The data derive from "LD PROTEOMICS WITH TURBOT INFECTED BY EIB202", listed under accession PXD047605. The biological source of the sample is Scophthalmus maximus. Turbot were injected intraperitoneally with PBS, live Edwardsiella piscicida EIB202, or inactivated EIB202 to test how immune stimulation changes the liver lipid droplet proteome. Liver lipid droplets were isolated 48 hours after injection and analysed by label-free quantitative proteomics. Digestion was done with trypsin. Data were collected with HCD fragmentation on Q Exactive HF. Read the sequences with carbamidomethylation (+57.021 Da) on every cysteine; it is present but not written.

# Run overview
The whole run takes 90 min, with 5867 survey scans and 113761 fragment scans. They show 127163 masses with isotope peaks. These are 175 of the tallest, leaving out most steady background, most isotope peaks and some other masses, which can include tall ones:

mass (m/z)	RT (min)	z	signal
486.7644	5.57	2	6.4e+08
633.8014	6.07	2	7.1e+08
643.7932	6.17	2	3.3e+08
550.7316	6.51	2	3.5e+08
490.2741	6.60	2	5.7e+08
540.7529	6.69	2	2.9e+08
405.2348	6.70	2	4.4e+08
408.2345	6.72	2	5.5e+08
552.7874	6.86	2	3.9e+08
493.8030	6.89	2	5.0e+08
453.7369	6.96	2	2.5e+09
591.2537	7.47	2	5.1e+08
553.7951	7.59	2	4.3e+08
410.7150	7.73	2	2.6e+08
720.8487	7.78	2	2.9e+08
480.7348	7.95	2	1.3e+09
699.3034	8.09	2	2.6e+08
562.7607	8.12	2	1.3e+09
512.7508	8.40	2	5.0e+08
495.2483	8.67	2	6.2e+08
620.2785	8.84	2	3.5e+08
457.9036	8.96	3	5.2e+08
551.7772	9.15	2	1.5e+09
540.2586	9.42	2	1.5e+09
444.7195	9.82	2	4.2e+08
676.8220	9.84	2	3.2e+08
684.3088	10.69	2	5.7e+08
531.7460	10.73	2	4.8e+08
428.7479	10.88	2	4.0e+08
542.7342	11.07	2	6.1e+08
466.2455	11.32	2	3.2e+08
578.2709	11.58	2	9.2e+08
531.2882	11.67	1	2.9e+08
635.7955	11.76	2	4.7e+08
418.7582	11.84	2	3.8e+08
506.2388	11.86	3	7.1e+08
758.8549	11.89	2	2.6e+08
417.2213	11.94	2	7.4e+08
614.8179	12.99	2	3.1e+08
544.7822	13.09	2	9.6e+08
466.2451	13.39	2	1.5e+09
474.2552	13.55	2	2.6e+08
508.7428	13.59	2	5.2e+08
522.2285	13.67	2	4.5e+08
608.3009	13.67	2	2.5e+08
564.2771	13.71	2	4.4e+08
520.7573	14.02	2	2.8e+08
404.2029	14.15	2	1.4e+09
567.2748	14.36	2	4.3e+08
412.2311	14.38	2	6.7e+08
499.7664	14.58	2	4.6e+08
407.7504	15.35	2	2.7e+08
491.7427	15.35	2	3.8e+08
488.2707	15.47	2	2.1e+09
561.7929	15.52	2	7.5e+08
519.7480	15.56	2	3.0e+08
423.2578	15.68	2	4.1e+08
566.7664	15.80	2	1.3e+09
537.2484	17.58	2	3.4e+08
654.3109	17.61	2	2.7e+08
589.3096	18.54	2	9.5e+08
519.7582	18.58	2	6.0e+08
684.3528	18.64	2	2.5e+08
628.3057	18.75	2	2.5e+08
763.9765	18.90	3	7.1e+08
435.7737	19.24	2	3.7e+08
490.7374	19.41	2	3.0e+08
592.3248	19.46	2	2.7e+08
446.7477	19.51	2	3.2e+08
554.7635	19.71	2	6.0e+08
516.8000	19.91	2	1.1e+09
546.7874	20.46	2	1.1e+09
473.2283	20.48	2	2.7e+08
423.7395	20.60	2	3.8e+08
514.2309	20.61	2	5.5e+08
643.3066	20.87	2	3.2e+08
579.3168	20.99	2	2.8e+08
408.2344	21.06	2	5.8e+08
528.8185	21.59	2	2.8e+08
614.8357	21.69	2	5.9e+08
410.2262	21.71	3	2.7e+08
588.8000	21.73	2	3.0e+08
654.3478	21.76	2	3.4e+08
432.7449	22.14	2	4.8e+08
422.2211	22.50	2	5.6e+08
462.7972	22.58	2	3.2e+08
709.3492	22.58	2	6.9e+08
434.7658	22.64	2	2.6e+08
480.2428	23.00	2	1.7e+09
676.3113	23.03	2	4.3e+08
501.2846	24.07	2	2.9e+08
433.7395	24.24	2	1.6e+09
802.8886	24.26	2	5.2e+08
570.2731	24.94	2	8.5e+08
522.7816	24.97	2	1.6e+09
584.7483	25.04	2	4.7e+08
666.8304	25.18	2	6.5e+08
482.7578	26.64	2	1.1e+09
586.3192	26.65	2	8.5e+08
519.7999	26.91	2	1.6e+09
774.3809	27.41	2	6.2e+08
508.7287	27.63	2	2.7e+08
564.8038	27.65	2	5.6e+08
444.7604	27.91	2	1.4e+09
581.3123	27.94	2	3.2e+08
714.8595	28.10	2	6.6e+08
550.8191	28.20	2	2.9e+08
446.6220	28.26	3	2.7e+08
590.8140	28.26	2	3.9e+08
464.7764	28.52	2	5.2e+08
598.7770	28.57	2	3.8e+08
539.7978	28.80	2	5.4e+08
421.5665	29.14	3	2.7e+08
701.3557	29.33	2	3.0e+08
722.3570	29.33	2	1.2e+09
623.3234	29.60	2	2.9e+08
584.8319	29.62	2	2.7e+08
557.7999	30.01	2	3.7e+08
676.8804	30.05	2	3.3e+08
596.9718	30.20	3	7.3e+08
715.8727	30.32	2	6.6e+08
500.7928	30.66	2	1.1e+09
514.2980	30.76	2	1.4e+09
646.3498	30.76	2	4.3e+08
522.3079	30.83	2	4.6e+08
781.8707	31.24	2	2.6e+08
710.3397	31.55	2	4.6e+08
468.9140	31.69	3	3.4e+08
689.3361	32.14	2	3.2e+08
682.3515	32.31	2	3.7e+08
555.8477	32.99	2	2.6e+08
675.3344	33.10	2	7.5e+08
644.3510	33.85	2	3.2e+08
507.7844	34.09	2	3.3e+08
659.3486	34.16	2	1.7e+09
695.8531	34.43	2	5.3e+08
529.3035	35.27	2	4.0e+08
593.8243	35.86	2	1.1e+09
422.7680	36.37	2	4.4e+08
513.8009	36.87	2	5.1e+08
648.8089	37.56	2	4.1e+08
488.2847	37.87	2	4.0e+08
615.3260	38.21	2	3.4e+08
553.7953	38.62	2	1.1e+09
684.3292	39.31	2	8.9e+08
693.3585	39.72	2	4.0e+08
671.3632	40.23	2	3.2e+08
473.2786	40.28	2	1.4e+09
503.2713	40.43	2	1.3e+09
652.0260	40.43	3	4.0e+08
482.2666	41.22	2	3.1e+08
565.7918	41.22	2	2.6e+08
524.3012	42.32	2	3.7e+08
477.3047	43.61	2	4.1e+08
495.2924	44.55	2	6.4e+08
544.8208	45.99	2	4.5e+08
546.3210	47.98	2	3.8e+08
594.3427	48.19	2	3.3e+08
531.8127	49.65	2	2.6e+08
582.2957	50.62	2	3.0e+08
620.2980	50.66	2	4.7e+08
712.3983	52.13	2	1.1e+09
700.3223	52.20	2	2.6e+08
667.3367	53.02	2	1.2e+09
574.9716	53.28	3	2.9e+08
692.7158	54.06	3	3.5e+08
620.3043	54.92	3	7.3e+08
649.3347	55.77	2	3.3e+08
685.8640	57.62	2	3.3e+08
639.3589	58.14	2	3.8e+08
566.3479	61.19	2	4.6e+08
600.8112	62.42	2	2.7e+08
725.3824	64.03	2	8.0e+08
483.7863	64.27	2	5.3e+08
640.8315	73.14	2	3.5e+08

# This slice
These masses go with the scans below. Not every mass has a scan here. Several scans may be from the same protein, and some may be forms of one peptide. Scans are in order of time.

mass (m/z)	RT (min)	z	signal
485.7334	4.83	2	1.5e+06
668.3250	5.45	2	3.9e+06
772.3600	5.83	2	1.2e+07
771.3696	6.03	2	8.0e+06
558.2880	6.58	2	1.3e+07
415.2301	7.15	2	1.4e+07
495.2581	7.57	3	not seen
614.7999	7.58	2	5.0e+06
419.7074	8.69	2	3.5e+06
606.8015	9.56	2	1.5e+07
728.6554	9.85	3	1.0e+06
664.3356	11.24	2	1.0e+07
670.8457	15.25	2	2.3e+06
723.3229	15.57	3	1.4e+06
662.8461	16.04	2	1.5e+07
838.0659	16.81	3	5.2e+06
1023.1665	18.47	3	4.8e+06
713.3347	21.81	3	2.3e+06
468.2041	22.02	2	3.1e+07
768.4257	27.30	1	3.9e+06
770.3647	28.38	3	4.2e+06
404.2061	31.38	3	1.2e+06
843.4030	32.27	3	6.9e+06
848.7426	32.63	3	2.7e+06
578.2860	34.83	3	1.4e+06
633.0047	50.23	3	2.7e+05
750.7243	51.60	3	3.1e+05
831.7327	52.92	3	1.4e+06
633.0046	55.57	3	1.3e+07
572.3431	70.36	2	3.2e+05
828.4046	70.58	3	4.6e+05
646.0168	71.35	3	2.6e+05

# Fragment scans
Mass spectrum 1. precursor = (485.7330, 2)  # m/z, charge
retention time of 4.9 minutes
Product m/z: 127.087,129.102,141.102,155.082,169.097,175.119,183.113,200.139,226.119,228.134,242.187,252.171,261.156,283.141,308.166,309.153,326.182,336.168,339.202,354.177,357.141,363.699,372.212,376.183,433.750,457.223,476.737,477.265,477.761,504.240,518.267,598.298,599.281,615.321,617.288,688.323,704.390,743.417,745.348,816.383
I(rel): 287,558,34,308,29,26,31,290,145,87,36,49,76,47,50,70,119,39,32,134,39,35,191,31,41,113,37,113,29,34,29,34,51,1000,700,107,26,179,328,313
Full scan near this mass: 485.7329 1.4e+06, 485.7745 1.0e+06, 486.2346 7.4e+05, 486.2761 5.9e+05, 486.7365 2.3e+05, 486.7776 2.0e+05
Identified fragments:
261.156 y3 +GGK
376.183 y4 +D
504.240 y6 +GA
617.288 y7 +P(+15.99)
688.323 y8 +A
745.348 y9 +G
816.383 y10 +A
457.223 y11^2 +P
155.082 b2 +GP
226.119 b3 +A
283.141 b4 +G
354.177 b5 +A
129.102 y1-18
599.281 y7-18
336.168 b5-18
127.087 a2
326.182 a5
141.102 int(PA-28)
169.097 int(PA)
357.141 int(P(+15.99)GAD)
Assignment: GPAGAP(+15.99)GADGGK
Posterior probability: 0.90
Other contenders: -

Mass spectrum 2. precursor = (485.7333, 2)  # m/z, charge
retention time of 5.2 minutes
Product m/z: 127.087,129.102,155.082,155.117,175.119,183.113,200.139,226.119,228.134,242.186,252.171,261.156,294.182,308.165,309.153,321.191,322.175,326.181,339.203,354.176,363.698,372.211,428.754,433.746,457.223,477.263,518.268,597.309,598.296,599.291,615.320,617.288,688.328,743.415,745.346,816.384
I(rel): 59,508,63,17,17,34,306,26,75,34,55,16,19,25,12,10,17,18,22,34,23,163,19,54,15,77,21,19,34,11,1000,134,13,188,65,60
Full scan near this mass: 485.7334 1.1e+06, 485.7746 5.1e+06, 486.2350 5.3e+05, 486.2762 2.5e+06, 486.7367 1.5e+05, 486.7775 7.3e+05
Same precursor as scan 1 and at about the same time. Shared peaks include that scan's b3, b5, y3, y7, y8, y9, y10 and y11^2.
Identified fragments:
261.156 y3 +GGK
617.288 y7
688.328 y8 +A
745.346 y9 +G
816.384 y10 +A
457.223 y11^2 +P
155.082 b2 +GP
226.119 b3 +A
354.176 b5 +GA
129.102 y1-18
127.087 a2
326.181 a5
Assignment: GPAGAP(+15.99)GADGGK
Posterior probability: 0.70
Other contenders: other, probability 0.30

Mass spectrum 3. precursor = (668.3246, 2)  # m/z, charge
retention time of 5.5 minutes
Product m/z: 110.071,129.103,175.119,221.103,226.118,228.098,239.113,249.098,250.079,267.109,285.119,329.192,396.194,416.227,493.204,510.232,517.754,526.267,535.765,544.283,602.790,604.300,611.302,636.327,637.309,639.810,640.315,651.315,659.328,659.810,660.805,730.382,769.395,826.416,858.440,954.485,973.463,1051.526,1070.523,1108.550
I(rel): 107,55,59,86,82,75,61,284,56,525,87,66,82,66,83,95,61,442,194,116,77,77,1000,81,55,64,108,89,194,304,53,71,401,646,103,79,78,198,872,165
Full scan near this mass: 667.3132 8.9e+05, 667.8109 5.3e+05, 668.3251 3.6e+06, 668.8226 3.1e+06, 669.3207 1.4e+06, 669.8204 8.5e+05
Identified fragments:
175.119 y1 +R
329.192 y3 +GP
416.227 y4 +S
544.283 y6 +GA
769.395 y8 +PQ
826.416 y9 +G
954.485 y10 +Q
1051.526 y11 +P
526.267 y11^2
1108.550 y12 +G
611.302 y13^2 +P(+15.99)
639.810 y14^2 +G
228.098 b3 +GGP(+15.99)
285.119 b4 +G
510.232 b6 +PQ
517.754 y11-17^2
602.790 y13-17^2
267.109 b4-18
493.204 b6-17
659.810 parent-17^2
226.118 int(PQ)
Assignment: GGP(+15.99)GPQGPQGASGPR
Posterior probability: 0.90
Other contenders: -

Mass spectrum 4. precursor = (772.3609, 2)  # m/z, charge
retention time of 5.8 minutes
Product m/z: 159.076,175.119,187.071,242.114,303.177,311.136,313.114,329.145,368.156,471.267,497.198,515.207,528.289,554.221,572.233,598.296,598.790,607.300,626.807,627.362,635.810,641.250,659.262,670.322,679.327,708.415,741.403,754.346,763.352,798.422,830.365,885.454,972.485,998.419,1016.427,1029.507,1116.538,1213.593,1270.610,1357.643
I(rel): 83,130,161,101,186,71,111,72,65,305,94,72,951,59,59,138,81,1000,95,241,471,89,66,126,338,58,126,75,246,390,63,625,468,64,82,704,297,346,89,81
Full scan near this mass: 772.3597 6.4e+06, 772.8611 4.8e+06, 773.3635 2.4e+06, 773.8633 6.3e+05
Identified fragments:
175.119 y1 +R
303.177 y3 +GA
471.267 y5 +PA
528.289 y6 +G
627.362 y7 +V
741.403 y8 +N
798.422 y9 +G
885.454 y10 +S
972.485 y11 +S
1029.507 y12 +G
1116.538 y13 +S
1213.593 y14 +P
607.300 y14^2
1270.610 y15 +G
635.810 y15^2
1357.643 y16 +S
679.327 y16^2
187.071 b2 +GE
515.207 b6
572.233 b7 +G
659.262 b8 +S
1016.427 b12
598.296 y14-18^2
598.790 y14-17^2
626.807 y15-18^2
670.322 y16-18^2
313.114 b4-18
497.198 b6-18
554.221 b7-18
641.250 b8-18
998.419 b12-18
159.076 a2
763.352 parent-18^2
242.114 int(SGP)
329.145 int(SGPS)
Assignment: GESGPSGSSGNVGPAGAR
Posterior probability: 0.99
Other contenders: -

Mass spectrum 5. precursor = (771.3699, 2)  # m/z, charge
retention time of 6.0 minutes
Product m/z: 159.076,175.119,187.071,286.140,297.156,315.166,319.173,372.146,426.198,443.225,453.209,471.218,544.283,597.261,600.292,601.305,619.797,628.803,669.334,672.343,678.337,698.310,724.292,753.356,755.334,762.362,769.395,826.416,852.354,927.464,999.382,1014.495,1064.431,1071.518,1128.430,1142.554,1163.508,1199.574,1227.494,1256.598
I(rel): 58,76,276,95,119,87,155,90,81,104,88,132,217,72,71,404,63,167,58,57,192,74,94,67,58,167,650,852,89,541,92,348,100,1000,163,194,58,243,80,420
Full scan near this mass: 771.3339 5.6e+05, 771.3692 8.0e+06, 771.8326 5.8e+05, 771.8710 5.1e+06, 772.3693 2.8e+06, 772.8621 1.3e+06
Identified fragments:
175.119 y1 +R
319.173 y3 +GS
544.283 y5 +PQ
601.305 y6 +G
672.343 y7 +A
769.395 y8 +P
826.416 y9 +G
927.464 y10 +T
1014.495 y11 +S
1071.518 y12 +G
1142.554 y13 +A
1199.574 y14 +G
600.292 y14^2
1256.598 y15 +G
628.803 y15^2
678.337 y16^2 +V
187.071 b2 +GE
286.140 b3 +V
471.218 b6 +GGA
619.797 y15-18^2
669.334 y16-18^2
453.209 b6-18
597.261 b8-18
698.310 b9-18
755.334 b10-18
159.076 a2
443.225 a6
762.362 parent-18^2
Assignment: GEVGGAGSTGPAGPQGSR
Posterior probability: 0.99
Other contenders: -
Probable second peptide in the scan: AGSVVEM(+15.99)QGDEM(+15.99)TR (2+), giving b4 315.166, y6 724.292, y7 852.354, y8 999.382, y9 1128.430, y10 1227.494

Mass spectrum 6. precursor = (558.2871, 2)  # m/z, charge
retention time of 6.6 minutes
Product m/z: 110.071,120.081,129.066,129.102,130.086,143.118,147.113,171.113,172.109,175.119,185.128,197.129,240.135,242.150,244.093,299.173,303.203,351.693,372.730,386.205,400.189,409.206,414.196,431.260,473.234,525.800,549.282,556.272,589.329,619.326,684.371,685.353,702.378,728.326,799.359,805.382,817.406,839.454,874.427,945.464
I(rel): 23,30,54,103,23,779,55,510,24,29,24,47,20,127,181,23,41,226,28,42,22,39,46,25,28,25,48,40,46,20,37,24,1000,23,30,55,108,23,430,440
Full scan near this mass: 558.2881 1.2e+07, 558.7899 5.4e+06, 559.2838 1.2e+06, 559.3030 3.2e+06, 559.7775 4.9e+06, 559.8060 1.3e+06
Identified fragments:
147.113 y1 +K
303.203 y3 +GV
431.260 y4 +Q
589.329 y6 +GT
702.378 y7 +P(+15.99)
351.693 y7^2
817.406 y8 +D
409.206 y8^2
874.427 y9 +G
945.464 y10 +A
473.234 y10^2
171.113 b2 +GL
242.150 b3 +A
299.173 b4 +G
414.196 b5 +D
129.102 y1-18
130.086 y1-17
684.371 y7-18
685.353 y7-17
143.118 a2
386.205 a5
549.282 parent-18^2
129.066 int(AG)
185.128 int(LA)
244.093 int(AGD)
556.272 int(P(+15.99)GTQGV)
Assignment: GLAGDP(+15.99)GTQGVK
Posterior probability: 0.90
Other contenders: -

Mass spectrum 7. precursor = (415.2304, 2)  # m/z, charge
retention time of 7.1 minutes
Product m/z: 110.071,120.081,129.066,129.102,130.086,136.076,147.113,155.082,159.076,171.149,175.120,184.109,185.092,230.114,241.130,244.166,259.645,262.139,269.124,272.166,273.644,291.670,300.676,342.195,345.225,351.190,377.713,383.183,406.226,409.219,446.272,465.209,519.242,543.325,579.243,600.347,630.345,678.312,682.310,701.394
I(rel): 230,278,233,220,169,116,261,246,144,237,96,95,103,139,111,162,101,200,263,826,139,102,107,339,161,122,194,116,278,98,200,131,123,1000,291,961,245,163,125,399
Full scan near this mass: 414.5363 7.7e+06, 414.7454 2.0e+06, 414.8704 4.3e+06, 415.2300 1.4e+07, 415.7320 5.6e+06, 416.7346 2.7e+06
Identified fragments:
175.120 y1 +R
345.225 y3 +GL
446.272 y4 +T
543.325 y5 +P
272.166 y5^2
600.347 y6 +G
300.676 y6^2
701.394 y7 +T
129.066 b2 +GA
230.114 b3 +T
291.670 y6-18^2
342.195 y7-18^2
377.713 y8-18^2
269.124 b4-18
406.226 parent-18^2
155.082 int(GP)
159.076 int(TG)
Assignment: GATGPTGLR
Posterior probability: 0.99
Other contenders: -

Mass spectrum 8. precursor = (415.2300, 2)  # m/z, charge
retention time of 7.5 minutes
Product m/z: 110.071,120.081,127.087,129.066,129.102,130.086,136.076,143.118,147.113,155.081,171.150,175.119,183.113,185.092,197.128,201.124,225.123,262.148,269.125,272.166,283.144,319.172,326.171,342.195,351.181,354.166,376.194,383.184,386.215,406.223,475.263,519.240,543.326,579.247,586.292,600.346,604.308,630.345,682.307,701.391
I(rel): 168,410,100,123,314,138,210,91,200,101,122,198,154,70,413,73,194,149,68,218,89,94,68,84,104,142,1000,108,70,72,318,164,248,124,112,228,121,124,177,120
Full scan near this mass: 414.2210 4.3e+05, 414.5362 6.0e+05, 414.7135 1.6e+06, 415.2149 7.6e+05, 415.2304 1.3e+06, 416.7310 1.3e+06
Same precursor as scan 7 and at about the same time. The peaks in common include scan 7's b2, y1, y5, y5^2, y6 and y7.
Identified fragments:
175.119 y1 +R
543.326 y5
272.166 y5^2
600.346 y6 +G
701.391 y7 +T
129.066 b2 +GA
342.195 y7-18^2
269.125 b4-18
406.223 parent-18^2
Assignment: GATGPTGLR
Posterior probability: 0.98
Other contenders: -

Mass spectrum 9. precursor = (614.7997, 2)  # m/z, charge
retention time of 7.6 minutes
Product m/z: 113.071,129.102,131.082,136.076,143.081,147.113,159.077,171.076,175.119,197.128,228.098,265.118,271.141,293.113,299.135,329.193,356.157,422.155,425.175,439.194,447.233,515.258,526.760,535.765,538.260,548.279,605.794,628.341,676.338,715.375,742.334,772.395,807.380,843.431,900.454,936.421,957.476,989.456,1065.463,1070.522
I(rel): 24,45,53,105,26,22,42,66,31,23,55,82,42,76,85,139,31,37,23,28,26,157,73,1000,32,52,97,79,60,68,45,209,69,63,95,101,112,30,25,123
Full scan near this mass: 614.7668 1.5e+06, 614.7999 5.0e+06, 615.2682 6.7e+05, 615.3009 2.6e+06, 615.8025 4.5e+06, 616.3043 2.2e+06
Identified fragments:
175.119 y1 +R
329.193 y3 +PG
515.258 y5 +GE
628.341 y6 +L
715.375 y7 +S
772.395 y8 +G
843.431 y9 +A
900.454 y10 +G
957.476 y11 +G
1070.522 y12 +P(+15.99)
535.765 y12^2
159.077 b2 +GT
526.760 y12-18^2
439.194 b6-18
131.082 a2
605.794 parent-18^2
143.081 int(P(+15.99)G-28)
171.076 int(P(+15.99)G)
228.098 int(P(+15.99)GG)
299.135 int(P(+15.99)GGA)
356.157 int(P(+15.99)GGAG)
Assignment: GTP(+15.99)GGAGSLGEPGR
Posterior probability: 0.90
Other contenders: -

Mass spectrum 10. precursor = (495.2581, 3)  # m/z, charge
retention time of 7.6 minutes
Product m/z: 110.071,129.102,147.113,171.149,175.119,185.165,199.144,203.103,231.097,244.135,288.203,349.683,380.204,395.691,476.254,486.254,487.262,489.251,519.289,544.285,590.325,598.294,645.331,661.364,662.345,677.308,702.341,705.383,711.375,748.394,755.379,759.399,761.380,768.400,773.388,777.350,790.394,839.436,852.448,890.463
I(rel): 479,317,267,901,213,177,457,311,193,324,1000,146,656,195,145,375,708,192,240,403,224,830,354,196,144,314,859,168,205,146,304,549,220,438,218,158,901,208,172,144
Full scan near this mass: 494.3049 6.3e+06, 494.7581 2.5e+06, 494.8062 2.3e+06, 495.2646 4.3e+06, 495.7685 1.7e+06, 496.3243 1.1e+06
Identified fragments:
175.119 y1 +R
487.262 y5
244.135 y5^2
544.285 y6 +G
645.331 y7 +T
773.388 y9 +GA
598.294 b6
711.375 b7 +L
768.400 b8 +G
839.436 b9 +A
349.683 y8-18^2
755.379 y9-18
489.251 parent-18^3
Assignment: RGPTGELGATGPAGSR
Posterior probability: 0.90
Other contenders: -
Probable second peptide in the scan: VHLCQTSAASTGVR (3+), giving y5 519.289, y6 590.325, y7 661.364, y8 748.394

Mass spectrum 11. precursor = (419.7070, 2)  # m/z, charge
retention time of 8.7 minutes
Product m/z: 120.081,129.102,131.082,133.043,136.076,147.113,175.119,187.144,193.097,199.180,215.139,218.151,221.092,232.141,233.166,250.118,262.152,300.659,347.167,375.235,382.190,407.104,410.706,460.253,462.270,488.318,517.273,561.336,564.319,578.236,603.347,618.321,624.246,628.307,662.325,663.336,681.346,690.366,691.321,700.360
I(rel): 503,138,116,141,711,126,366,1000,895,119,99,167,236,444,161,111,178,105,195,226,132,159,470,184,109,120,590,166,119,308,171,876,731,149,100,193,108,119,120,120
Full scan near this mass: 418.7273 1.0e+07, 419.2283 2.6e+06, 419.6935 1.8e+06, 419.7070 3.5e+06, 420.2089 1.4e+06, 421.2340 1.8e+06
Identified fragments:
175.119 y1 +R
232.141 y2 +G
347.167 y3 +D
460.253 y4 +L
517.273 y5 +G
618.321 y6 +T
221.092 b2 +GY
300.659 y6-18^2
382.190 y7-18^2
193.097 a2
410.706 parent-18^2
136.076 imm(Y)
Assignment: GYTGLDGR
Posterior probability: 0.99
Other contenders: -

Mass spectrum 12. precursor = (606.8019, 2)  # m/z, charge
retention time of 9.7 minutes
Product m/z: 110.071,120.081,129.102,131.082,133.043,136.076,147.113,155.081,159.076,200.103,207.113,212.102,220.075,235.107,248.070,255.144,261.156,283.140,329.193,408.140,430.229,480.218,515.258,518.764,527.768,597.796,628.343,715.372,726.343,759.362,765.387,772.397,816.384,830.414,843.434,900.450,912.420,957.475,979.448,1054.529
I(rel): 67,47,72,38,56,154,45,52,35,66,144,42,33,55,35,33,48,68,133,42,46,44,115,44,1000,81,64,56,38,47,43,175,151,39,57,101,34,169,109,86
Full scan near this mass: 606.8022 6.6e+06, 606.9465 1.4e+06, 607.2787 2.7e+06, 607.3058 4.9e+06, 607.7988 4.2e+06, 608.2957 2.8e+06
Relative to scan 9, the neutral mass is about 16.00 Da lighter. Recurring here: scan 9's y3, y5, y6, y7, y8, y9, y10 and y11. Moved by the same mass, divided by the ion's charge: that scan's y12 to 1054.529, y12^2 to 527.768.
Identified fragments:
329.193 y3 +PGR
515.258 y5 +GE
628.343 y6 +L
715.372 y7 +S
772.397 y8 +G
843.434 y9 +A
900.450 y10 +G
957.475 y11 +G
1054.529 y12 +P
527.768 y12^2
159.076 b2 +GT
518.764 y12-18^2
480.218 b7-18
131.082 a2
597.796 parent-18^2
155.081 int(PG)
212.102 int(PGG)
283.140 int(PGGA)
Assignment: GTPGGAGSLGEPGR
Posterior probability: 0.99
Other contenders: -

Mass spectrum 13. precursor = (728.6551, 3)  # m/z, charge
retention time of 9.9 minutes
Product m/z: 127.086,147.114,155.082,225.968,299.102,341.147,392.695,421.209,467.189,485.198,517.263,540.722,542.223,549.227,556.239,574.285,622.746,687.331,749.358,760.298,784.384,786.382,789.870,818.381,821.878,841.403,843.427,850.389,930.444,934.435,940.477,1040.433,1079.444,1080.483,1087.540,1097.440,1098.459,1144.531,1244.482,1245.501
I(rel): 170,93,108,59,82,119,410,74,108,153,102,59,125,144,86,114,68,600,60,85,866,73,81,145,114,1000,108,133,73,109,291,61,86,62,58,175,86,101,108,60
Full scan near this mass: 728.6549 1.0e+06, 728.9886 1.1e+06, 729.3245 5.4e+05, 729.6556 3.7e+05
Identified fragments:
147.114 y1 +K
517.263 y5
574.285 y6 +G
687.331 y7 +P(+15.99)
784.384 y8 +P
392.695 y8^2
841.403 y9 +G
421.209 y9^2
940.477 y10 +V
1144.531 y12 +GM(+15.99)
821.878 y17^2
850.389 y18^2 +G
934.435 y20^2 +PA
485.198 b6
542.223 b7 +G
1040.433 b12
1097.440 b13 +G
1244.482 b14 +M(+15.99)
789.870 y17-64^2
818.381 y18-64^2
299.102 b4-18
467.189 b6-18
1079.444 b13-18
127.086 int(GP-28)
155.082 int(GP)
556.239 int(PSGEQG)
Assignment: GDSGPAGPSGEQGM(+15.99)VGPP(+15.99)GPSGEK
Posterior probability: 0.90
Other contenders: -

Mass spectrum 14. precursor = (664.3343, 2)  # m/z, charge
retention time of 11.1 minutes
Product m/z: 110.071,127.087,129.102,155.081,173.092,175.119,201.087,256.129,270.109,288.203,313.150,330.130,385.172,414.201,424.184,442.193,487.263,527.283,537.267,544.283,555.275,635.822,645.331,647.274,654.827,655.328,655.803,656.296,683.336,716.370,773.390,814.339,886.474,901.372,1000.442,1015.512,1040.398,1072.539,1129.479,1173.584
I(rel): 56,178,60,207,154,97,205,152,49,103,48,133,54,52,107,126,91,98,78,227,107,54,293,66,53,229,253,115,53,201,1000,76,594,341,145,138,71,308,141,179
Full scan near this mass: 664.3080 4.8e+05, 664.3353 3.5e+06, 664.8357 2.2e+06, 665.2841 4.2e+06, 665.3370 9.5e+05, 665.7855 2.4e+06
Against scan 10, this peptide measures about 156.10 Da lighter. Shared peaks include scan 10's y1, y5, y6, y7 and y9. Shifted by that mass: that scan's b6 to 442.193 (b5 here), b7 to 555.275 (b6 here), b9 to 683.336 (b8 here).
Identified fragments:
175.119 y1 +R
487.263 y5
544.283 y6 +G
645.331 y7 +T
716.370 y8 +A
773.390 y9 +G
886.474 y10 +L
1015.512 y11 +E
1072.539 y12 +G
1173.584 y13 +T
635.822 y14^2 +P
155.081 b2 +GP
256.129 b3 +T
313.150 b4 +G
442.193 b5 +E
555.275 b6 +L
683.336 b8 +GA
424.184 b5-18
537.267 b6-18
127.087 a2
414.201 a5
527.283 a6
655.328 parent-18^2
173.092 int(AT)
385.172 int(PTGE)
Assignment: GPTGELGATGPAGSR
Posterior probability: 0.99
Other contenders: -

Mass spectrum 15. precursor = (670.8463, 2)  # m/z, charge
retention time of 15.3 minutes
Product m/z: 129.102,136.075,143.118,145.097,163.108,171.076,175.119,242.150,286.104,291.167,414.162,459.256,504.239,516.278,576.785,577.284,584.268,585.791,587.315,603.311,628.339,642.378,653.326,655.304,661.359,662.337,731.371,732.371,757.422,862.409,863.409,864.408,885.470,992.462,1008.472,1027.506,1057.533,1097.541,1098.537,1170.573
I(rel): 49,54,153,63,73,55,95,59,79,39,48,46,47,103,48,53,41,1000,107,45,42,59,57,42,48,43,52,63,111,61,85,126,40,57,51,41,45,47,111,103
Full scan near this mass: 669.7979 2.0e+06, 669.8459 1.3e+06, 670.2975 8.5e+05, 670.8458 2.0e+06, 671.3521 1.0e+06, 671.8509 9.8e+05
Identified fragments: nothing assigned
Assignment: unidentified

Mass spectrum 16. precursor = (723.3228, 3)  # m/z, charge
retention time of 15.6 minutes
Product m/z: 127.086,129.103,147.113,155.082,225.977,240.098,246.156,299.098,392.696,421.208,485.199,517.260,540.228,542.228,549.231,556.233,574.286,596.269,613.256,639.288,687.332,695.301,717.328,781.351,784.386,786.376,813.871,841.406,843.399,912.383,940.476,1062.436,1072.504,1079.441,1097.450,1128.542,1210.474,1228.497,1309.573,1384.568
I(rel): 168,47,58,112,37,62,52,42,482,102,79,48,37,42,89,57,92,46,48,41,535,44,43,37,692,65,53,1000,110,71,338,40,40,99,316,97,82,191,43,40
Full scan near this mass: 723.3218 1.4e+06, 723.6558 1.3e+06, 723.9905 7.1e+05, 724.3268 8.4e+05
Against scan 13, this peptide measures about 16.00 Da lighter. The peaks in common include that scan's y5, y6, y7, y8, y8^2, y9, y9^2 and y10. Shifted by that mass, divided by the ion's charge: that scan's b14 to 1228.497, y12 to 1128.542, y17^2 to 813.871.
Identified fragments:
147.113 y1 +K
517.260 y5
574.286 y6 +G
687.332 y7 +P(+15.99)
784.386 y8 +P
392.696 y8^2
841.406 y9 +G
421.208 y9^2
940.476 y10 +V
1128.542 y12 +GM
813.871 y17^2
485.199 b6
542.228 b7 +G
912.383 b11
1097.450 b13 +QG
1228.497 b14 +M
1384.568 b16 +VG
129.103 y1-18
299.098 b4-18
1079.441 b13-18
1210.474 b14-18
717.328 parent-18^3
127.086 int(GP-28)
155.082 int(GP)
556.233 int(PSGEQG)
Assignment: GDSGPAGPSGEQGMVGPP(+15.99)GPSGEK
Posterior probability: 0.98
Other contenders: -

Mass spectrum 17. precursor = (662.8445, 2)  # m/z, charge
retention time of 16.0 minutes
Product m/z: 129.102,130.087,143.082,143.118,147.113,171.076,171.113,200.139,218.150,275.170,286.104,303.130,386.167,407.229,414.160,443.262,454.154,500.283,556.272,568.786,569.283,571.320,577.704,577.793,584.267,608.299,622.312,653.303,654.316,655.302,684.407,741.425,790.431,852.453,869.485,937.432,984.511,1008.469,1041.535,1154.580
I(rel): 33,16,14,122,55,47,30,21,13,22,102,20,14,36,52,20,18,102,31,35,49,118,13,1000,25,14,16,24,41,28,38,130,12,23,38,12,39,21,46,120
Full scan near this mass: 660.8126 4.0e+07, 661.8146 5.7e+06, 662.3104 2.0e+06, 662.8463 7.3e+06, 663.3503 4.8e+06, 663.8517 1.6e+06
Identified fragments:
147.113 y1 +K
218.150 y2 +A
275.170 y3 +G
443.262 y5 +PA
500.283 y6 +G
571.320 y7 +A
684.407 y8 +L
741.425 y9 +G
869.485 y10 +Q
984.511 y11 +D
1041.535 y12 +G
1154.580 y13 +P(+15.99)
577.793 y13^2
171.113 b2 +GI
584.267 b6
129.102 y1-18
130.087 y1-17
200.139 y2-18
852.453 y10-17
568.786 y13-18^2
569.283 y13-17^2
143.118 a2
556.272 a6
143.082 int(P(+15.99)G-28)
171.076 int(P(+15.99)G)
286.104 int(P(+15.99)GD)
414.160 int(P(+15.99)GDQ)
Assignment: GIP(+15.99)GDQGLAGPAGAK
Posterior probability: 0.90
Other contenders: -

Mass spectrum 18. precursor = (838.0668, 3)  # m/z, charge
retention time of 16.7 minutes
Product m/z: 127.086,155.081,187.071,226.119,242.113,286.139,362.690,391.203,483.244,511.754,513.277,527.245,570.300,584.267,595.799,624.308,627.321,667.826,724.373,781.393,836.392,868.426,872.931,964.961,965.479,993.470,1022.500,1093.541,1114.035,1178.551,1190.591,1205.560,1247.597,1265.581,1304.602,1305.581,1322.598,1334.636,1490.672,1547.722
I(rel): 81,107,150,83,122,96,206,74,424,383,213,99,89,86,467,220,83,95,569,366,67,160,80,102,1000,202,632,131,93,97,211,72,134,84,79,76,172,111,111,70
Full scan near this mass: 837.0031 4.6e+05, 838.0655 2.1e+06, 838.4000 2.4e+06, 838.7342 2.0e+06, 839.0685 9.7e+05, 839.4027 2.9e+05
Identified fragments:
513.277 y5
570.300 y6 +G
627.321 y7 +G
724.373 y8 +P
362.690 y8^2
781.393 y9 +G
391.203 y9^2
868.426 y10 +S
965.479 y11 +P
483.244 y11^2
1022.500 y12 +G
511.754 y12^2
1093.541 y13 +A
1190.591 y14 +P
595.799 y14^2
624.308 y15^2 +G
1334.636 y16 +S
667.826 y16^2
964.961 y23^2
1114.035 y27^2
187.071 b2 +GE
286.139 b3 +V
527.245 b6 +GPS
584.267 b7 +G
993.470 b12
1178.551 b14 +GQ
1265.581 b15 +S
1322.598 b16 +G
1490.672 b18 +PA
1547.722 b19 +G
1305.581 b16-17
127.086 int(GP-28)
155.081 int(GP)
226.119 int(GPA)
242.113 int(GPS)
Assignment: GEVGPSGPSGPAGQSGPAGPSGPGGPP(+15.99)GAR
Posterior probability: 0.65
Other contenders: other, probability 0.35

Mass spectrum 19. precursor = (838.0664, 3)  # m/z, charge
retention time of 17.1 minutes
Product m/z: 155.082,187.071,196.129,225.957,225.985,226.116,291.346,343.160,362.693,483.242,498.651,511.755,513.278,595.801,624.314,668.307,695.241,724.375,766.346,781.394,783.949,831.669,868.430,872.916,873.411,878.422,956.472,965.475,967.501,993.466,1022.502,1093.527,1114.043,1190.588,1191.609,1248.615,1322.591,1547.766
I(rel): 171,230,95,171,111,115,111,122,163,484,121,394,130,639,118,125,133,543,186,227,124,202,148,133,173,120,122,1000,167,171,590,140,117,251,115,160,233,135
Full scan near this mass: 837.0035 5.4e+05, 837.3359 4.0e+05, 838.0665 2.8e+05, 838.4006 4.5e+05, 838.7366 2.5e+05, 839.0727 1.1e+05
Identified fragments:
513.278 y5
724.375 y8 +PGG
362.693 y8^2
781.394 y9 +G
868.430 y10 +S
965.475 y11 +P
483.242 y11^2
1022.502 y12 +G
511.755 y12^2
1093.527 y13 +A
1190.588 y14 +P
595.801 y14^2
624.314 y15^2 +G
872.916 y21^2
1114.043 y27^2
187.071 b2 +GE
343.160 b4 +VG
993.466 b12
1322.591 b16
155.082 int(GP)
226.116 int(GPA)
873.411 y21^2 M+1
Assignment: GEVGPSGPSGPAGQSGPAGPSGPGGPP(+15.99)GAR
Posterior probability: 0.35
Other contenders: other, probability 0.65

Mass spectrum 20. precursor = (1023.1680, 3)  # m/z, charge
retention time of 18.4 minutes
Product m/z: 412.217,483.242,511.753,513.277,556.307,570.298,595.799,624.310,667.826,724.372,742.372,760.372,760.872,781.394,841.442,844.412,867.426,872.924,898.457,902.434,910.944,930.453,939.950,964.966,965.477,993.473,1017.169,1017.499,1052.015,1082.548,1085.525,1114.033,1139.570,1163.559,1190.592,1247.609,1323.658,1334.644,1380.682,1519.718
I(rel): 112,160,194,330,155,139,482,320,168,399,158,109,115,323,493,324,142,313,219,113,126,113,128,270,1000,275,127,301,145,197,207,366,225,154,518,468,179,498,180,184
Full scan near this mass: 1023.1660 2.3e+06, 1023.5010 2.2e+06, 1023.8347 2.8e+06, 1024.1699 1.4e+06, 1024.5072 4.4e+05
Identified fragments: nothing assigned
Assignment: no reliable match

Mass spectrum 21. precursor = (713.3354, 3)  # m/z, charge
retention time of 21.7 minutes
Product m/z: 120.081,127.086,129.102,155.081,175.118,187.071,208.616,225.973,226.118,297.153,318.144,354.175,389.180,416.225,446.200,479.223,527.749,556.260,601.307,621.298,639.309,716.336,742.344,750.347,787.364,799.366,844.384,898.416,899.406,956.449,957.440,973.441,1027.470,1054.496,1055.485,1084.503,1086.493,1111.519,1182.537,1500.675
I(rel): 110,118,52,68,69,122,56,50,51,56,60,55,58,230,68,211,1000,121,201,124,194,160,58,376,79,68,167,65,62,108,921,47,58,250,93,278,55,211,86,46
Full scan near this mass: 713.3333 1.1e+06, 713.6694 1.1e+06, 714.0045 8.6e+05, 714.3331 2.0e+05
Identified fragments:
175.118 y1 +R
416.225 y4 +P(+15.99)GA
208.616 y4^2
601.307 y6 +GQ
716.336 y7 +D
787.364 y8 +A
844.384 y9 +G
957.440 y10 +P(+15.99)
479.223 y10^2
1054.496 y11 +P
527.749 y11^2
1111.519 y12 +G
556.260 y12^2
1182.537 y13 +A
750.347 y16^2 +P(+15.99)GF
898.416 y20^2
187.071 b2 +GE
639.309 b8
956.449 b11 +P(+15.99)GF
1027.470 b12 +A
1084.503 b13 +G
621.298 b8-18
127.086 int(GP-28)
155.081 int(GP)
226.118 int(GPA)
297.153 int(PAGA)
318.144 int(P(+15.99)GF)
389.180 int(AP(+15.99)GF)
120.081 imm(F)
Assignment: GEVGPAGAP(+15.99)GFAGPP(+15.99)GADGQP(+15.99)GAR
Posterior probability: 0.70
Other contenders: other, probability 0.30

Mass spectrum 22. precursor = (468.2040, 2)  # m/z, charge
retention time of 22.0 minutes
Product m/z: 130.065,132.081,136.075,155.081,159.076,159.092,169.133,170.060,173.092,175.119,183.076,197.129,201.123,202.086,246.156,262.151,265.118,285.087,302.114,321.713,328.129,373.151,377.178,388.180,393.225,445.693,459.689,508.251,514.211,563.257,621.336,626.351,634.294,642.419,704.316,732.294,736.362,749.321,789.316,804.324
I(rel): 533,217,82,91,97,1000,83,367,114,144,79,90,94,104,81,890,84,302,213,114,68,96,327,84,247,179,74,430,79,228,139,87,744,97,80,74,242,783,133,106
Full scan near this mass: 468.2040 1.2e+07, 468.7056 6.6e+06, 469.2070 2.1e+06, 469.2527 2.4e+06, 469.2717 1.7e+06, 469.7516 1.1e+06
Identified fragments:
175.119 y1 +R
262.151 y2 +S
377.178 y3 +D
563.257 y4 +W
634.294 y5 +A
749.321 y6 +D
302.114 b2 +WD
373.151 b3 +A
732.294 y6-17
459.689 parent-17^2
159.092 imm(W)
Assignment: WDAWDSR
Posterior probability: 0.99
Other contenders: -

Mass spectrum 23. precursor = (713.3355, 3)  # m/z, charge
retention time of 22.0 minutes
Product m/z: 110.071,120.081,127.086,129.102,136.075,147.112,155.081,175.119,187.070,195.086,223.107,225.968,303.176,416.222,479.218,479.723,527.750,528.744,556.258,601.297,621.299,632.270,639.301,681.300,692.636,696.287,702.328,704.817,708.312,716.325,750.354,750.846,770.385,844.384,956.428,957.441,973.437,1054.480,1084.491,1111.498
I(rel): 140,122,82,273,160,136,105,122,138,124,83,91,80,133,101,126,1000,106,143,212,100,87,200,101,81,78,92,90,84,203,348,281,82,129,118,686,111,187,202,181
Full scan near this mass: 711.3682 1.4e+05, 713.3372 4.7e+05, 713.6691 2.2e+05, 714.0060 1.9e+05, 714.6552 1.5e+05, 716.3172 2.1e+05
Identified fragments:
175.119 y1 +R
303.176 y3 +GA
416.222 y4 +P(+15.99)
601.297 y6 +GQ
716.325 y7 +D
844.384 y9 +GA
957.441 y10 +P(+15.99)
479.218 y10^2
1054.480 y11 +P
527.750 y11^2
1111.498 y12 +G
556.258 y12^2
750.354 y16^2
187.070 b2 +GE
639.301 b8
956.428 b11 +P(+15.99)GF
1084.491 b13 +AG
621.299 b8-18
127.086 int(GP-28)
155.081 int(GP)
120.081 imm(F)
Assignment: GEVGPAGAP(+15.99)GFAGPP(+15.99)GADGQP(+15.99)GAR
Posterior probability: 0.70
Other contenders: other, probability 0.30

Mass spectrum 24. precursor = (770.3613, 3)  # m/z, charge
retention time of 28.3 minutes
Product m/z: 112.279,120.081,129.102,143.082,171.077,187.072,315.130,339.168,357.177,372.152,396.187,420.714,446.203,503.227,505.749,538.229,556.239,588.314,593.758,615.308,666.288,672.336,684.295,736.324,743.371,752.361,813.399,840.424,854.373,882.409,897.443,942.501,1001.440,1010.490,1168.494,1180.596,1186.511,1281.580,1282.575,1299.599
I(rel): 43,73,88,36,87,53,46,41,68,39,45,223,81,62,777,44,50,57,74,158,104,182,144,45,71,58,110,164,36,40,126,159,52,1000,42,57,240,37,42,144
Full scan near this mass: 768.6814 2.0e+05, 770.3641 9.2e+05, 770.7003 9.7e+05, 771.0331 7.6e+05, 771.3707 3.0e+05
Identified fragments:
615.308 y7
672.336 y8 +G
743.371 y9 +A
840.424 y10 +P
420.714 y10^2
897.443 y11 +G
1010.490 y12 +P(+15.99)
505.749 y12^2
1180.596 y14 +GL
813.399 y18^2
187.072 b2 +GE
315.130 b3 +Q
372.152 b4 +G
556.239 b6 +PS
684.295 b8 +GA
854.373 b10 +P(+15.99)G
1001.440 b11 +F
1186.511 b13 +QG
1299.599 b14 +L
129.102 y1-18
538.229 b6-18
666.288 b8-18
1168.494 b13-18
1281.580 b14-18
1282.575 b14-17
143.082 int(P(+15.99)G-28)
171.077 int(P(+15.99)G)
339.168 int(P(+15.99)GPA)
396.187 int(P(+15.99)GPAG)
446.203 int(P(+15.99)GFQ)
503.227 int(P(+15.99)GFQG)
120.081 imm(F)
Assignment: GEQGPSGAP(+15.99)GFQGLP(+15.99)GPAGPGGEAGK
Posterior probability: 0.70
Other contenders: other, probability 0.30

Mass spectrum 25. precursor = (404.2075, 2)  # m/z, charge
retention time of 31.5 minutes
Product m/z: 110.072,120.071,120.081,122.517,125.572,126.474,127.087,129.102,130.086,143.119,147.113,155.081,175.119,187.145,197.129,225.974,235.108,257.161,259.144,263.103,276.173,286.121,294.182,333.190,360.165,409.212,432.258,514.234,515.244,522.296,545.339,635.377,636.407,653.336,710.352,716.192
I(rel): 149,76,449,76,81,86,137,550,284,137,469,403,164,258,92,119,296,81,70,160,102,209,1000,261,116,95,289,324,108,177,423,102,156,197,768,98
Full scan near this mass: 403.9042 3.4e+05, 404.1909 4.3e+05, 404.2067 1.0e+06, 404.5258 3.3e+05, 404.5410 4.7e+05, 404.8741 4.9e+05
Identified fragments:
147.113 y1 +K
294.182 y2 +F
409.212 y3 +D
522.296 y4 +L
653.336 y5 +M
710.352 y6 +G
155.081 b2 +PG
286.121 b3 +M
514.234 b5 +LD
129.102 y1-18
130.086 y1-17
276.173 y2-18
127.087 a2
235.108 int(DF-28)
263.103 int(DF)
120.081 imm(F)
Assignment: PGMLDFK
Posterior probability: 0.99
Other contenders: -

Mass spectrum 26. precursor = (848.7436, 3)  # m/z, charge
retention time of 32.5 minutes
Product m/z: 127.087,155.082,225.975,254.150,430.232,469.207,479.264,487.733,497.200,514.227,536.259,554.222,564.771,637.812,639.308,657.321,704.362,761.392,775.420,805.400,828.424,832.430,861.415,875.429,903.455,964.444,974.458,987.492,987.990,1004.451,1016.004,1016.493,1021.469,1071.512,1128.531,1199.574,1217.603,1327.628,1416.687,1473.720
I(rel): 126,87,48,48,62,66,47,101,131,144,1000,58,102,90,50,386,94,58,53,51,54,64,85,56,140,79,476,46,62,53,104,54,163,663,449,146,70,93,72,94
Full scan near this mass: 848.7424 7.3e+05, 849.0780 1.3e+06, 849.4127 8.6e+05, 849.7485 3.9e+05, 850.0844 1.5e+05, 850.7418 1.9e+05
Identified fragments:
430.232 y4
657.321 y7 +P(+15.99)GG
861.415 y9 +GF
974.458 y10 +P(+15.99)
487.733 y10^2
1071.512 y11 +P
536.259 y11^2
1128.531 y12 +G
564.771 y12^2
1199.574 y13 +A
1327.628 y15 +GA
903.455 y21^2
987.492 y23^2 +PA
1016.004 y24^2 +G
514.227 b6
964.444 b12
1021.469 b13 +G
1217.603 b15 +PV
1416.687 b18 +GAA
1473.720 b19 +G
497.200 b6-17
554.222 b7-17
1004.451 b13-17
127.087 int(GP-28)
155.082 int(GP)
254.150 int(VGP)
479.264 int(PAGPVG)
987.990 y23^2 M+1
Assignment: GADGNVGPAGPAGPVGAAGPP(+15.99)GFP(+15.99)GGP(+15.99)GP(+15.99)K
Posterior probability: 0.40
Other contenders: other, probability 0.60

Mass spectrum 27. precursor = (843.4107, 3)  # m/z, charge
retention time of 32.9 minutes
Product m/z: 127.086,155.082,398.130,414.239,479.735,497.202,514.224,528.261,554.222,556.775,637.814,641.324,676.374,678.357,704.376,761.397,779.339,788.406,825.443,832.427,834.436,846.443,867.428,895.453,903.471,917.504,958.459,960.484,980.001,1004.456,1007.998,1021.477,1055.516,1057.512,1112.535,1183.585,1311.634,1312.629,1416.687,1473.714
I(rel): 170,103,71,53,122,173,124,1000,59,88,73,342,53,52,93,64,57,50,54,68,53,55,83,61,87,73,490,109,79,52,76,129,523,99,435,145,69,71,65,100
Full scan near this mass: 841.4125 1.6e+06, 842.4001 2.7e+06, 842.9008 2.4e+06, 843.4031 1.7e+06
Identified fragments:
414.239 y4
641.324 y7 +P(+15.99)GG
788.406 y8 +F
958.459 y10 +P(+15.99)G
479.735 y10^2
1055.516 y11 +P
528.261 y11^2
1112.535 y12 +G
556.775 y12^2
1183.585 y13 +A
1311.634 y15 +GA
895.453 y21^2
1007.998 y24^2 +GPA
514.224 b6
1021.477 b13
1416.687 b18
1473.714 b19 +G
398.130 b5-17
497.202 b6-17
554.222 b7-17
779.339 b10-17
1004.456 b13-17
127.086 int(GP-28)
155.082 int(GP)
1312.629 y15 M+1
Assignment: GADGNVGPAGPAGPVGAAGPP(+15.99)GFP(+15.99)GGP(+15.99)GPK
Posterior probability: 0.35
Other contenders: other, probability 0.65

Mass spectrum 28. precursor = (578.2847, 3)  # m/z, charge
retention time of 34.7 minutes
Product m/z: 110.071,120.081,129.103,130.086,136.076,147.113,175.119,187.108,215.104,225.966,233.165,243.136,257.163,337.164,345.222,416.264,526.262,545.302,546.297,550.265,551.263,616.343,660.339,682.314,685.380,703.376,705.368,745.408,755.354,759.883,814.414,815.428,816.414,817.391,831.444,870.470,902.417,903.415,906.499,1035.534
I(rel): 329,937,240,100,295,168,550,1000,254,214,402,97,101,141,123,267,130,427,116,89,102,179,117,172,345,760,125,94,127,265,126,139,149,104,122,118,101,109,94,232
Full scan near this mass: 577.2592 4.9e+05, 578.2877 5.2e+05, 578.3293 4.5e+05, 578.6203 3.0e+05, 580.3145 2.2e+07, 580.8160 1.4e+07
Identified fragments:
175.119 y1 +R
345.222 y3 +AV
416.264 y4 +A
545.302 y5 +E
616.343 y6 +A
703.376 y7 +S
831.444 y8 +Q
1035.534 y10 +GF
660.339 y12^2 +HF
759.883 y14^2 +AQ
215.104 b2 +DV
551.263 b5 +AQH
755.354 b7 +FG
902.417 b8 +F
257.163 y2-17
814.414 y8-17
187.108 a2
337.164 int(AQH)
110.071 imm(H)
120.081 imm(F)
903.415 b8 M+1
Assignment: DVAQHFGFQSAEAAVR
Posterior probability: 0.99
Other contenders: -

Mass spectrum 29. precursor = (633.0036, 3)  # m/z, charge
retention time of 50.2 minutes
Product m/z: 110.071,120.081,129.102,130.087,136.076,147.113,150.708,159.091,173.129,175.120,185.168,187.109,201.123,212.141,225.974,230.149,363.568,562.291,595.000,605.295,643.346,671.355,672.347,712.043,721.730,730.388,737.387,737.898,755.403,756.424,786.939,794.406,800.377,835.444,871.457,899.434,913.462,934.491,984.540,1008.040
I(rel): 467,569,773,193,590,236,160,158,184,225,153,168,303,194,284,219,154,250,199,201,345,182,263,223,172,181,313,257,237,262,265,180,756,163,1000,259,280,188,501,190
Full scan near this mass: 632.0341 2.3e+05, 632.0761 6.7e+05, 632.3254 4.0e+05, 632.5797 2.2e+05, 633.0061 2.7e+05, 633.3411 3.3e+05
Identified fragments:
147.113 y1 +K
643.346 y5
756.424 y6 +L
871.457 y7 +D
984.540 y8 +L
230.149 b2 +TK
800.377 b7
913.462 b8 +L
129.102 y1-18
130.087 y1-17
212.141 b2-18
136.076 imm(Y)
Assignment: TKPTDQELLDLYGLYK
Posterior probability: 0.99
Other contenders: -

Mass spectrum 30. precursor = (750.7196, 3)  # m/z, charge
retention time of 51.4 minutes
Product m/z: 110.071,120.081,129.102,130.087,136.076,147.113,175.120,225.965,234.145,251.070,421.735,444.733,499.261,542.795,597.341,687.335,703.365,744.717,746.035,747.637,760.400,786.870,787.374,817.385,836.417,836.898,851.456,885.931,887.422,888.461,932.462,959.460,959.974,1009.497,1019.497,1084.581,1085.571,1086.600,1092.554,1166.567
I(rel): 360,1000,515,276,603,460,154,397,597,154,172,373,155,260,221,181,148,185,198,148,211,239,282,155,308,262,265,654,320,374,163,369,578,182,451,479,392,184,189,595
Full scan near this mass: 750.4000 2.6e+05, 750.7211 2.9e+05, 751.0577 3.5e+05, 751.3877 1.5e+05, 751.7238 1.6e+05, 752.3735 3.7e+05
Identified fragments:
147.113 y1 +K
234.145 y2 +S
1084.581 y10
542.795 y10^2
597.341 b5
760.400 b6 +Y
888.461 b7 +Q
444.733 b7^2
1019.497 b8 +M
1166.567 b9 +F
786.870 b13^2
885.931 b15^2 +VV
959.460 b16^2 +F
129.102 y1-18
130.087 y1-17
744.717 parent-18^3
110.071 imm(H)
120.081 imm(F)
136.076 imm(Y)
787.374 b13^2 M+1
Assignment: TREPLYQMFPHGDVVFVSK
Posterior probability: 0.99
Other contenders: -

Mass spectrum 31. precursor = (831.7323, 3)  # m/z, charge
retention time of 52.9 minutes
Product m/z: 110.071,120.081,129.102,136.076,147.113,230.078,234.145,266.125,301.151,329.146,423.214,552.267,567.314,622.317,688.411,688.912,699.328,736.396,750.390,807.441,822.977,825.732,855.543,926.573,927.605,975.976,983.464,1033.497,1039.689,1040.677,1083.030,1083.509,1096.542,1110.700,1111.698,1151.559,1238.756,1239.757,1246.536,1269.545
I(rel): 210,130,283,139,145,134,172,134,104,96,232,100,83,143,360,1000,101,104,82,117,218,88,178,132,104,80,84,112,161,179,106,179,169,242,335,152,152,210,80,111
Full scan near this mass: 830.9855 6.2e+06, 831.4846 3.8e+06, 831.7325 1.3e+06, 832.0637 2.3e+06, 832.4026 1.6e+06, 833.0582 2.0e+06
Identified fragments:
147.113 y1 +K
234.145 y2 +S
567.314 y5 +SFV
1269.545 y11
699.328 y12^2 +K
975.976 y17^2
1033.497 y18^2 +D
1083.030 y19^2 +V
230.078 b3 +GGD
329.146 b4 +V
983.464 b10
1096.542 b11 +I
129.102 y1-18
301.151 a4
825.732 parent-18^3
110.071 imm(H)
120.081 imm(F)
Assignment: GGDVVDHFVGIKDDDELDSFVSK
Posterior probability: 0.90
Other contenders: -

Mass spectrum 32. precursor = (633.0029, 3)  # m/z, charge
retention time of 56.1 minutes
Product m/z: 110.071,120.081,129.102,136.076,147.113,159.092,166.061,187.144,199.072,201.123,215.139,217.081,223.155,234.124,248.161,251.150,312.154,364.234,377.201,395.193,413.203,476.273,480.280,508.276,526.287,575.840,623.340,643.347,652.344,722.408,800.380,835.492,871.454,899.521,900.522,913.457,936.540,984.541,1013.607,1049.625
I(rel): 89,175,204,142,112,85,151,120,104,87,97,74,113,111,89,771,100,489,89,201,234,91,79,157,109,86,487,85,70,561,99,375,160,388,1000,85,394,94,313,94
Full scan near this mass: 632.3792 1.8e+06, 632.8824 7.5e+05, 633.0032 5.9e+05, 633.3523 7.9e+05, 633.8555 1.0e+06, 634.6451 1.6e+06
Same precursor as scan 29, but 6 min later. Shared peaks include scan 29's b7, b8, y1, y5, y7 and y8.
Identified fragments:
147.113 y1 +K
480.280 y4 +GLY
643.347 y5 +Y
871.454 y7 +DL
984.541 y8 +L
800.380 b7
913.457 b8 +L
129.102 y1-18
136.076 imm(Y)
Assignment: TKPTDQELLDLYGLYK
Posterior probability: 0.90
Other contenders: -
Probable second peptide in the scan: ESLTLVFVETK (2+), giving b2 217.081, y2 248.161, y3 377.201, y4 476.273, y5 623.340, y6 722.408, y7 835.492, y8 936.540, y9 1049.625

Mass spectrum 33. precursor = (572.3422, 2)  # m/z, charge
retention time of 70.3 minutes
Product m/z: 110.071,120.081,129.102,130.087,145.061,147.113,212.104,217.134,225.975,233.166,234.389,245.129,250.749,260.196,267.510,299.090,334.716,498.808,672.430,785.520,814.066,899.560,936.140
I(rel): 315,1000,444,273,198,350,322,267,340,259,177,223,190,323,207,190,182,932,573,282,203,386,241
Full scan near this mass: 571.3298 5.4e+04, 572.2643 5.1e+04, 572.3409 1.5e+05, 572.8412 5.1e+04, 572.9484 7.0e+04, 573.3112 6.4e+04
Identified fragments:
147.113 y1 +K
260.196 y2 +L
672.430 y6
785.520 y7 +I
899.560 y8 +N
498.808 y9^2 +P
245.129 b2 +FP
129.102 y1-18
130.087 y1-17
217.134 a2
212.104 int(PN)
120.081 imm(F)
Assignment: FPNIGELILK
Posterior probability: 0.99
Other contenders: -

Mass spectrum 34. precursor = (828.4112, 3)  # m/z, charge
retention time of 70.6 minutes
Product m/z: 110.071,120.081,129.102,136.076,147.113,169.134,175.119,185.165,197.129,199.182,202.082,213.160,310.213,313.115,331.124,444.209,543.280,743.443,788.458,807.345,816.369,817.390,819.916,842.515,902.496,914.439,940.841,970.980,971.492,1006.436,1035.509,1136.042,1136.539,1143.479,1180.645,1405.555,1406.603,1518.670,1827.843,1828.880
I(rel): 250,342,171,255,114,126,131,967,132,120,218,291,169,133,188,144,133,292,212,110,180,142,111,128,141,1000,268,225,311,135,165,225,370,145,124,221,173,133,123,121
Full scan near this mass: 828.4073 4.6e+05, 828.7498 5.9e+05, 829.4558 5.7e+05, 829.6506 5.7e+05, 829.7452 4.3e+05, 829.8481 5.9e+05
Identified fragments:
147.113 y1 +K
1006.436 y8
1143.479 y9 +H
1405.555 y11 +DF
1518.670 y12 +I
816.369 y13^2 +L
1827.843 y15 +PV
914.439 y15^2
970.980 y16^2 +L
1035.509 y17^2 +E
1136.042 y19^2 +NS
213.160 b2 +VI
543.280 b5 +NSE
129.102 y1-18
185.165 a2
169.134 int(PV-28)
197.129 int(PV)
202.082 int(NS)
310.213 int(LPV)
313.115 int(NSE-18)
331.124 int(NSE)
444.209 int(INSE)
110.071 imm(H)
120.081 imm(F)
1136.539 y19^2 M+1
Assignment: VINSELPVLIDFHAQWCGPCK
Posterior probability: 0.99
Other contenders: -

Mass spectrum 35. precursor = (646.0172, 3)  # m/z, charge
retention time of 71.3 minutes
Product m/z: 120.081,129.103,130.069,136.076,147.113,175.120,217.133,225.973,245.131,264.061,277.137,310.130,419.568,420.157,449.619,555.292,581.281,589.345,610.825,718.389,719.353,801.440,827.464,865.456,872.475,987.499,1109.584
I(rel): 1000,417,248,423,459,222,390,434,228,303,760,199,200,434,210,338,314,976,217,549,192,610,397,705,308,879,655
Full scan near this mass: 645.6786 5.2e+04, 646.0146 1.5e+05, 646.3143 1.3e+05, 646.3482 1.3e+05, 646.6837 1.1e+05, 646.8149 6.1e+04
Identified fragments:
175.120 y1 +R
589.345 y5
718.389 y6 +E
865.456 y7 +F
1109.584 y9 +PF
555.292 y9^2
827.464 b7
217.133 int(PF-28)
245.131 int(PF)
120.081 imm(F)
Assignment: LKDQTLQPFFEGLFPR
Posterior probability: 0.90
Other contenders: -

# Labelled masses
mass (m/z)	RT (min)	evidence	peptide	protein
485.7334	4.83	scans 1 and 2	GPAGAP(+15.99)GADGGK	COL1A2
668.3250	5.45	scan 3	GGP(+15.99)GPQGPQGASGPR	COL1A2
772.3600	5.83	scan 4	GESGPSGSSGNVGPAGAR	COL1A2
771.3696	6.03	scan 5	GEVGGAGSTGPAGPQGSR	COL1A2
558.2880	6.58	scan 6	GLAGDP(+15.99)GTQGVK	COL1A2
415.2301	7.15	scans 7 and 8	GATGPTGLR	COL1A2
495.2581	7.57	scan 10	RGPTGELGATGPAGSR	COL1A2
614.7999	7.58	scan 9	GTP(+15.99)GGAGSLGEPGR	COL1A2
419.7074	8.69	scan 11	GYTGLDGR	COL1A2
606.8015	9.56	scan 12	GTPGGAGSLGEPGR	COL1A2
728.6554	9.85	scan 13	GDSGPAGPSGEQGM(+15.99)VGPP(+15.99)GPSGEK	COL1A2
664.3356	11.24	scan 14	GPTGELGATGPAGSR	COL1A2
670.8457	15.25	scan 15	unlabelled	-
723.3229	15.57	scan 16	GDSGPAGPSGEQGMVGPP(+15.99)GPSGEK	COL1A2
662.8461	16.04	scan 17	GIP(+15.99)GDQGLAGPAGAK	COL1A2
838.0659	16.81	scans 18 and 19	GEVGPSGPSGPAGQSGPAGPSGPGGPP(+15.99)GAR (uncertain)	COL1A2, if the peptide is right
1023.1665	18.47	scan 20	unlabelled	-
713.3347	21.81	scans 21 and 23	GEVGPAGAP(+15.99)GFAGPP(+15.99)GADGQP(+15.99)GAR (uncertain)	COL1A2, if the peptide is right
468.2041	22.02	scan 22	WDAWDSR	Peroxisomal carnitine O-octanoyltransferase (A0A6A4TFJ7)
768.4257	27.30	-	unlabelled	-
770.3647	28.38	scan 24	GEQGPSGAP(+15.99)GFQGLP(+15.99)GPAGPGGEAGK (uncertain)	COL1A2, if the peptide is right
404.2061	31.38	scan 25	PGMLDFK	Peroxisomal carnitine O-octanoyltransferase (A0A6A4TFJ7)
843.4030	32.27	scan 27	GADGNVGPAGPAGPVGAAGPP(+15.99)GFP(+15.99)GGP(+15.99)GPK (only a guess)	COL1A2, if the peptide is right
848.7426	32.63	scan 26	GADGNVGPAGPAGPVGAAGPP(+15.99)GFP(+15.99)GGP(+15.99)GP(+15.99)K (only a guess)	COL1A2, if the peptide is right
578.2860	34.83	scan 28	DVAQHFGFQSAEAAVR	Putative homeodomain transcription factor 1 (A0A2U9BFR3)
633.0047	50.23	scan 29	TKPTDQELLDLYGLYK	Peroxisomal carnitine O-octanoyltransferase (A0A6A4TFJ7)
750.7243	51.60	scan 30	TREPLYQMFPHGDVVFVSK	Putative homeodomain transcription factor 1 (A0A2U9BFR3)
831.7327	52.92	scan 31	GGDVVDHFVGIKDDDELDSFVSK	Thioredoxin, mitochondrial (A0A6A4SJM4)
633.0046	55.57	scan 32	TKPTDQELLDLYGLYK	Peroxisomal carnitine O-octanoyltransferase (A0A6A4TFJ7)
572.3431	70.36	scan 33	FPNIGELILK	CWC22
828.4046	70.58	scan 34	VINSELPVLIDFHAQWCGPCK	Thioredoxin, mitochondrial (A0A6A4SJM4)
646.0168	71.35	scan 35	LKDQTLQPFFEGLFPR	CWC22

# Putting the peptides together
- Scans 1, 3, 4, 5, 6, 7, 8, 9, 10, 11, 12, 13, 14, 16 and 17: 12 peptides of Collagen, type I, alpha 2 (COL1A2, A0A8D3AQV8). These scans cover residues 89-96, 173-190, 236-262, 289-304, 419-427, 482-496, 518-529, 731-754, 791-804 and 887-904 of its 1269 residues. Scans 2, 18, 19, 21, 23, 24, 26 and 27 may belong here too.
- Scans 22, 25, 29 and 32: 3 peptides of Peroxisomal carnitine O-octanoyltransferase (F2P81_001926, A0A6A4TFJ7). These scans cover residues 19-34, 46-52 and 57-63 of its 531 residues.
- Scans 28 and 30: 2 peptides of Putative homeodomain transcription factor 1 (SMAX5B_005579, A0A2U9BFR3). These scans cover residues 1508-1542 of its 1579 residues.
- Scans 31 and 34: 2 peptides of Thioredoxin, mitochondrial (F2P81_014638, A0A6A4SJM4). These scans cover residues 229-249 and 296-318 of its 322 residues.
- Scans 33 and 35: 2 peptides of Pre-mRNA-splicing factor CWC22 homolog (CWC22, A0A8D3DV38). These scans cover residues 345-354 and 719-734 of its 1006 residues.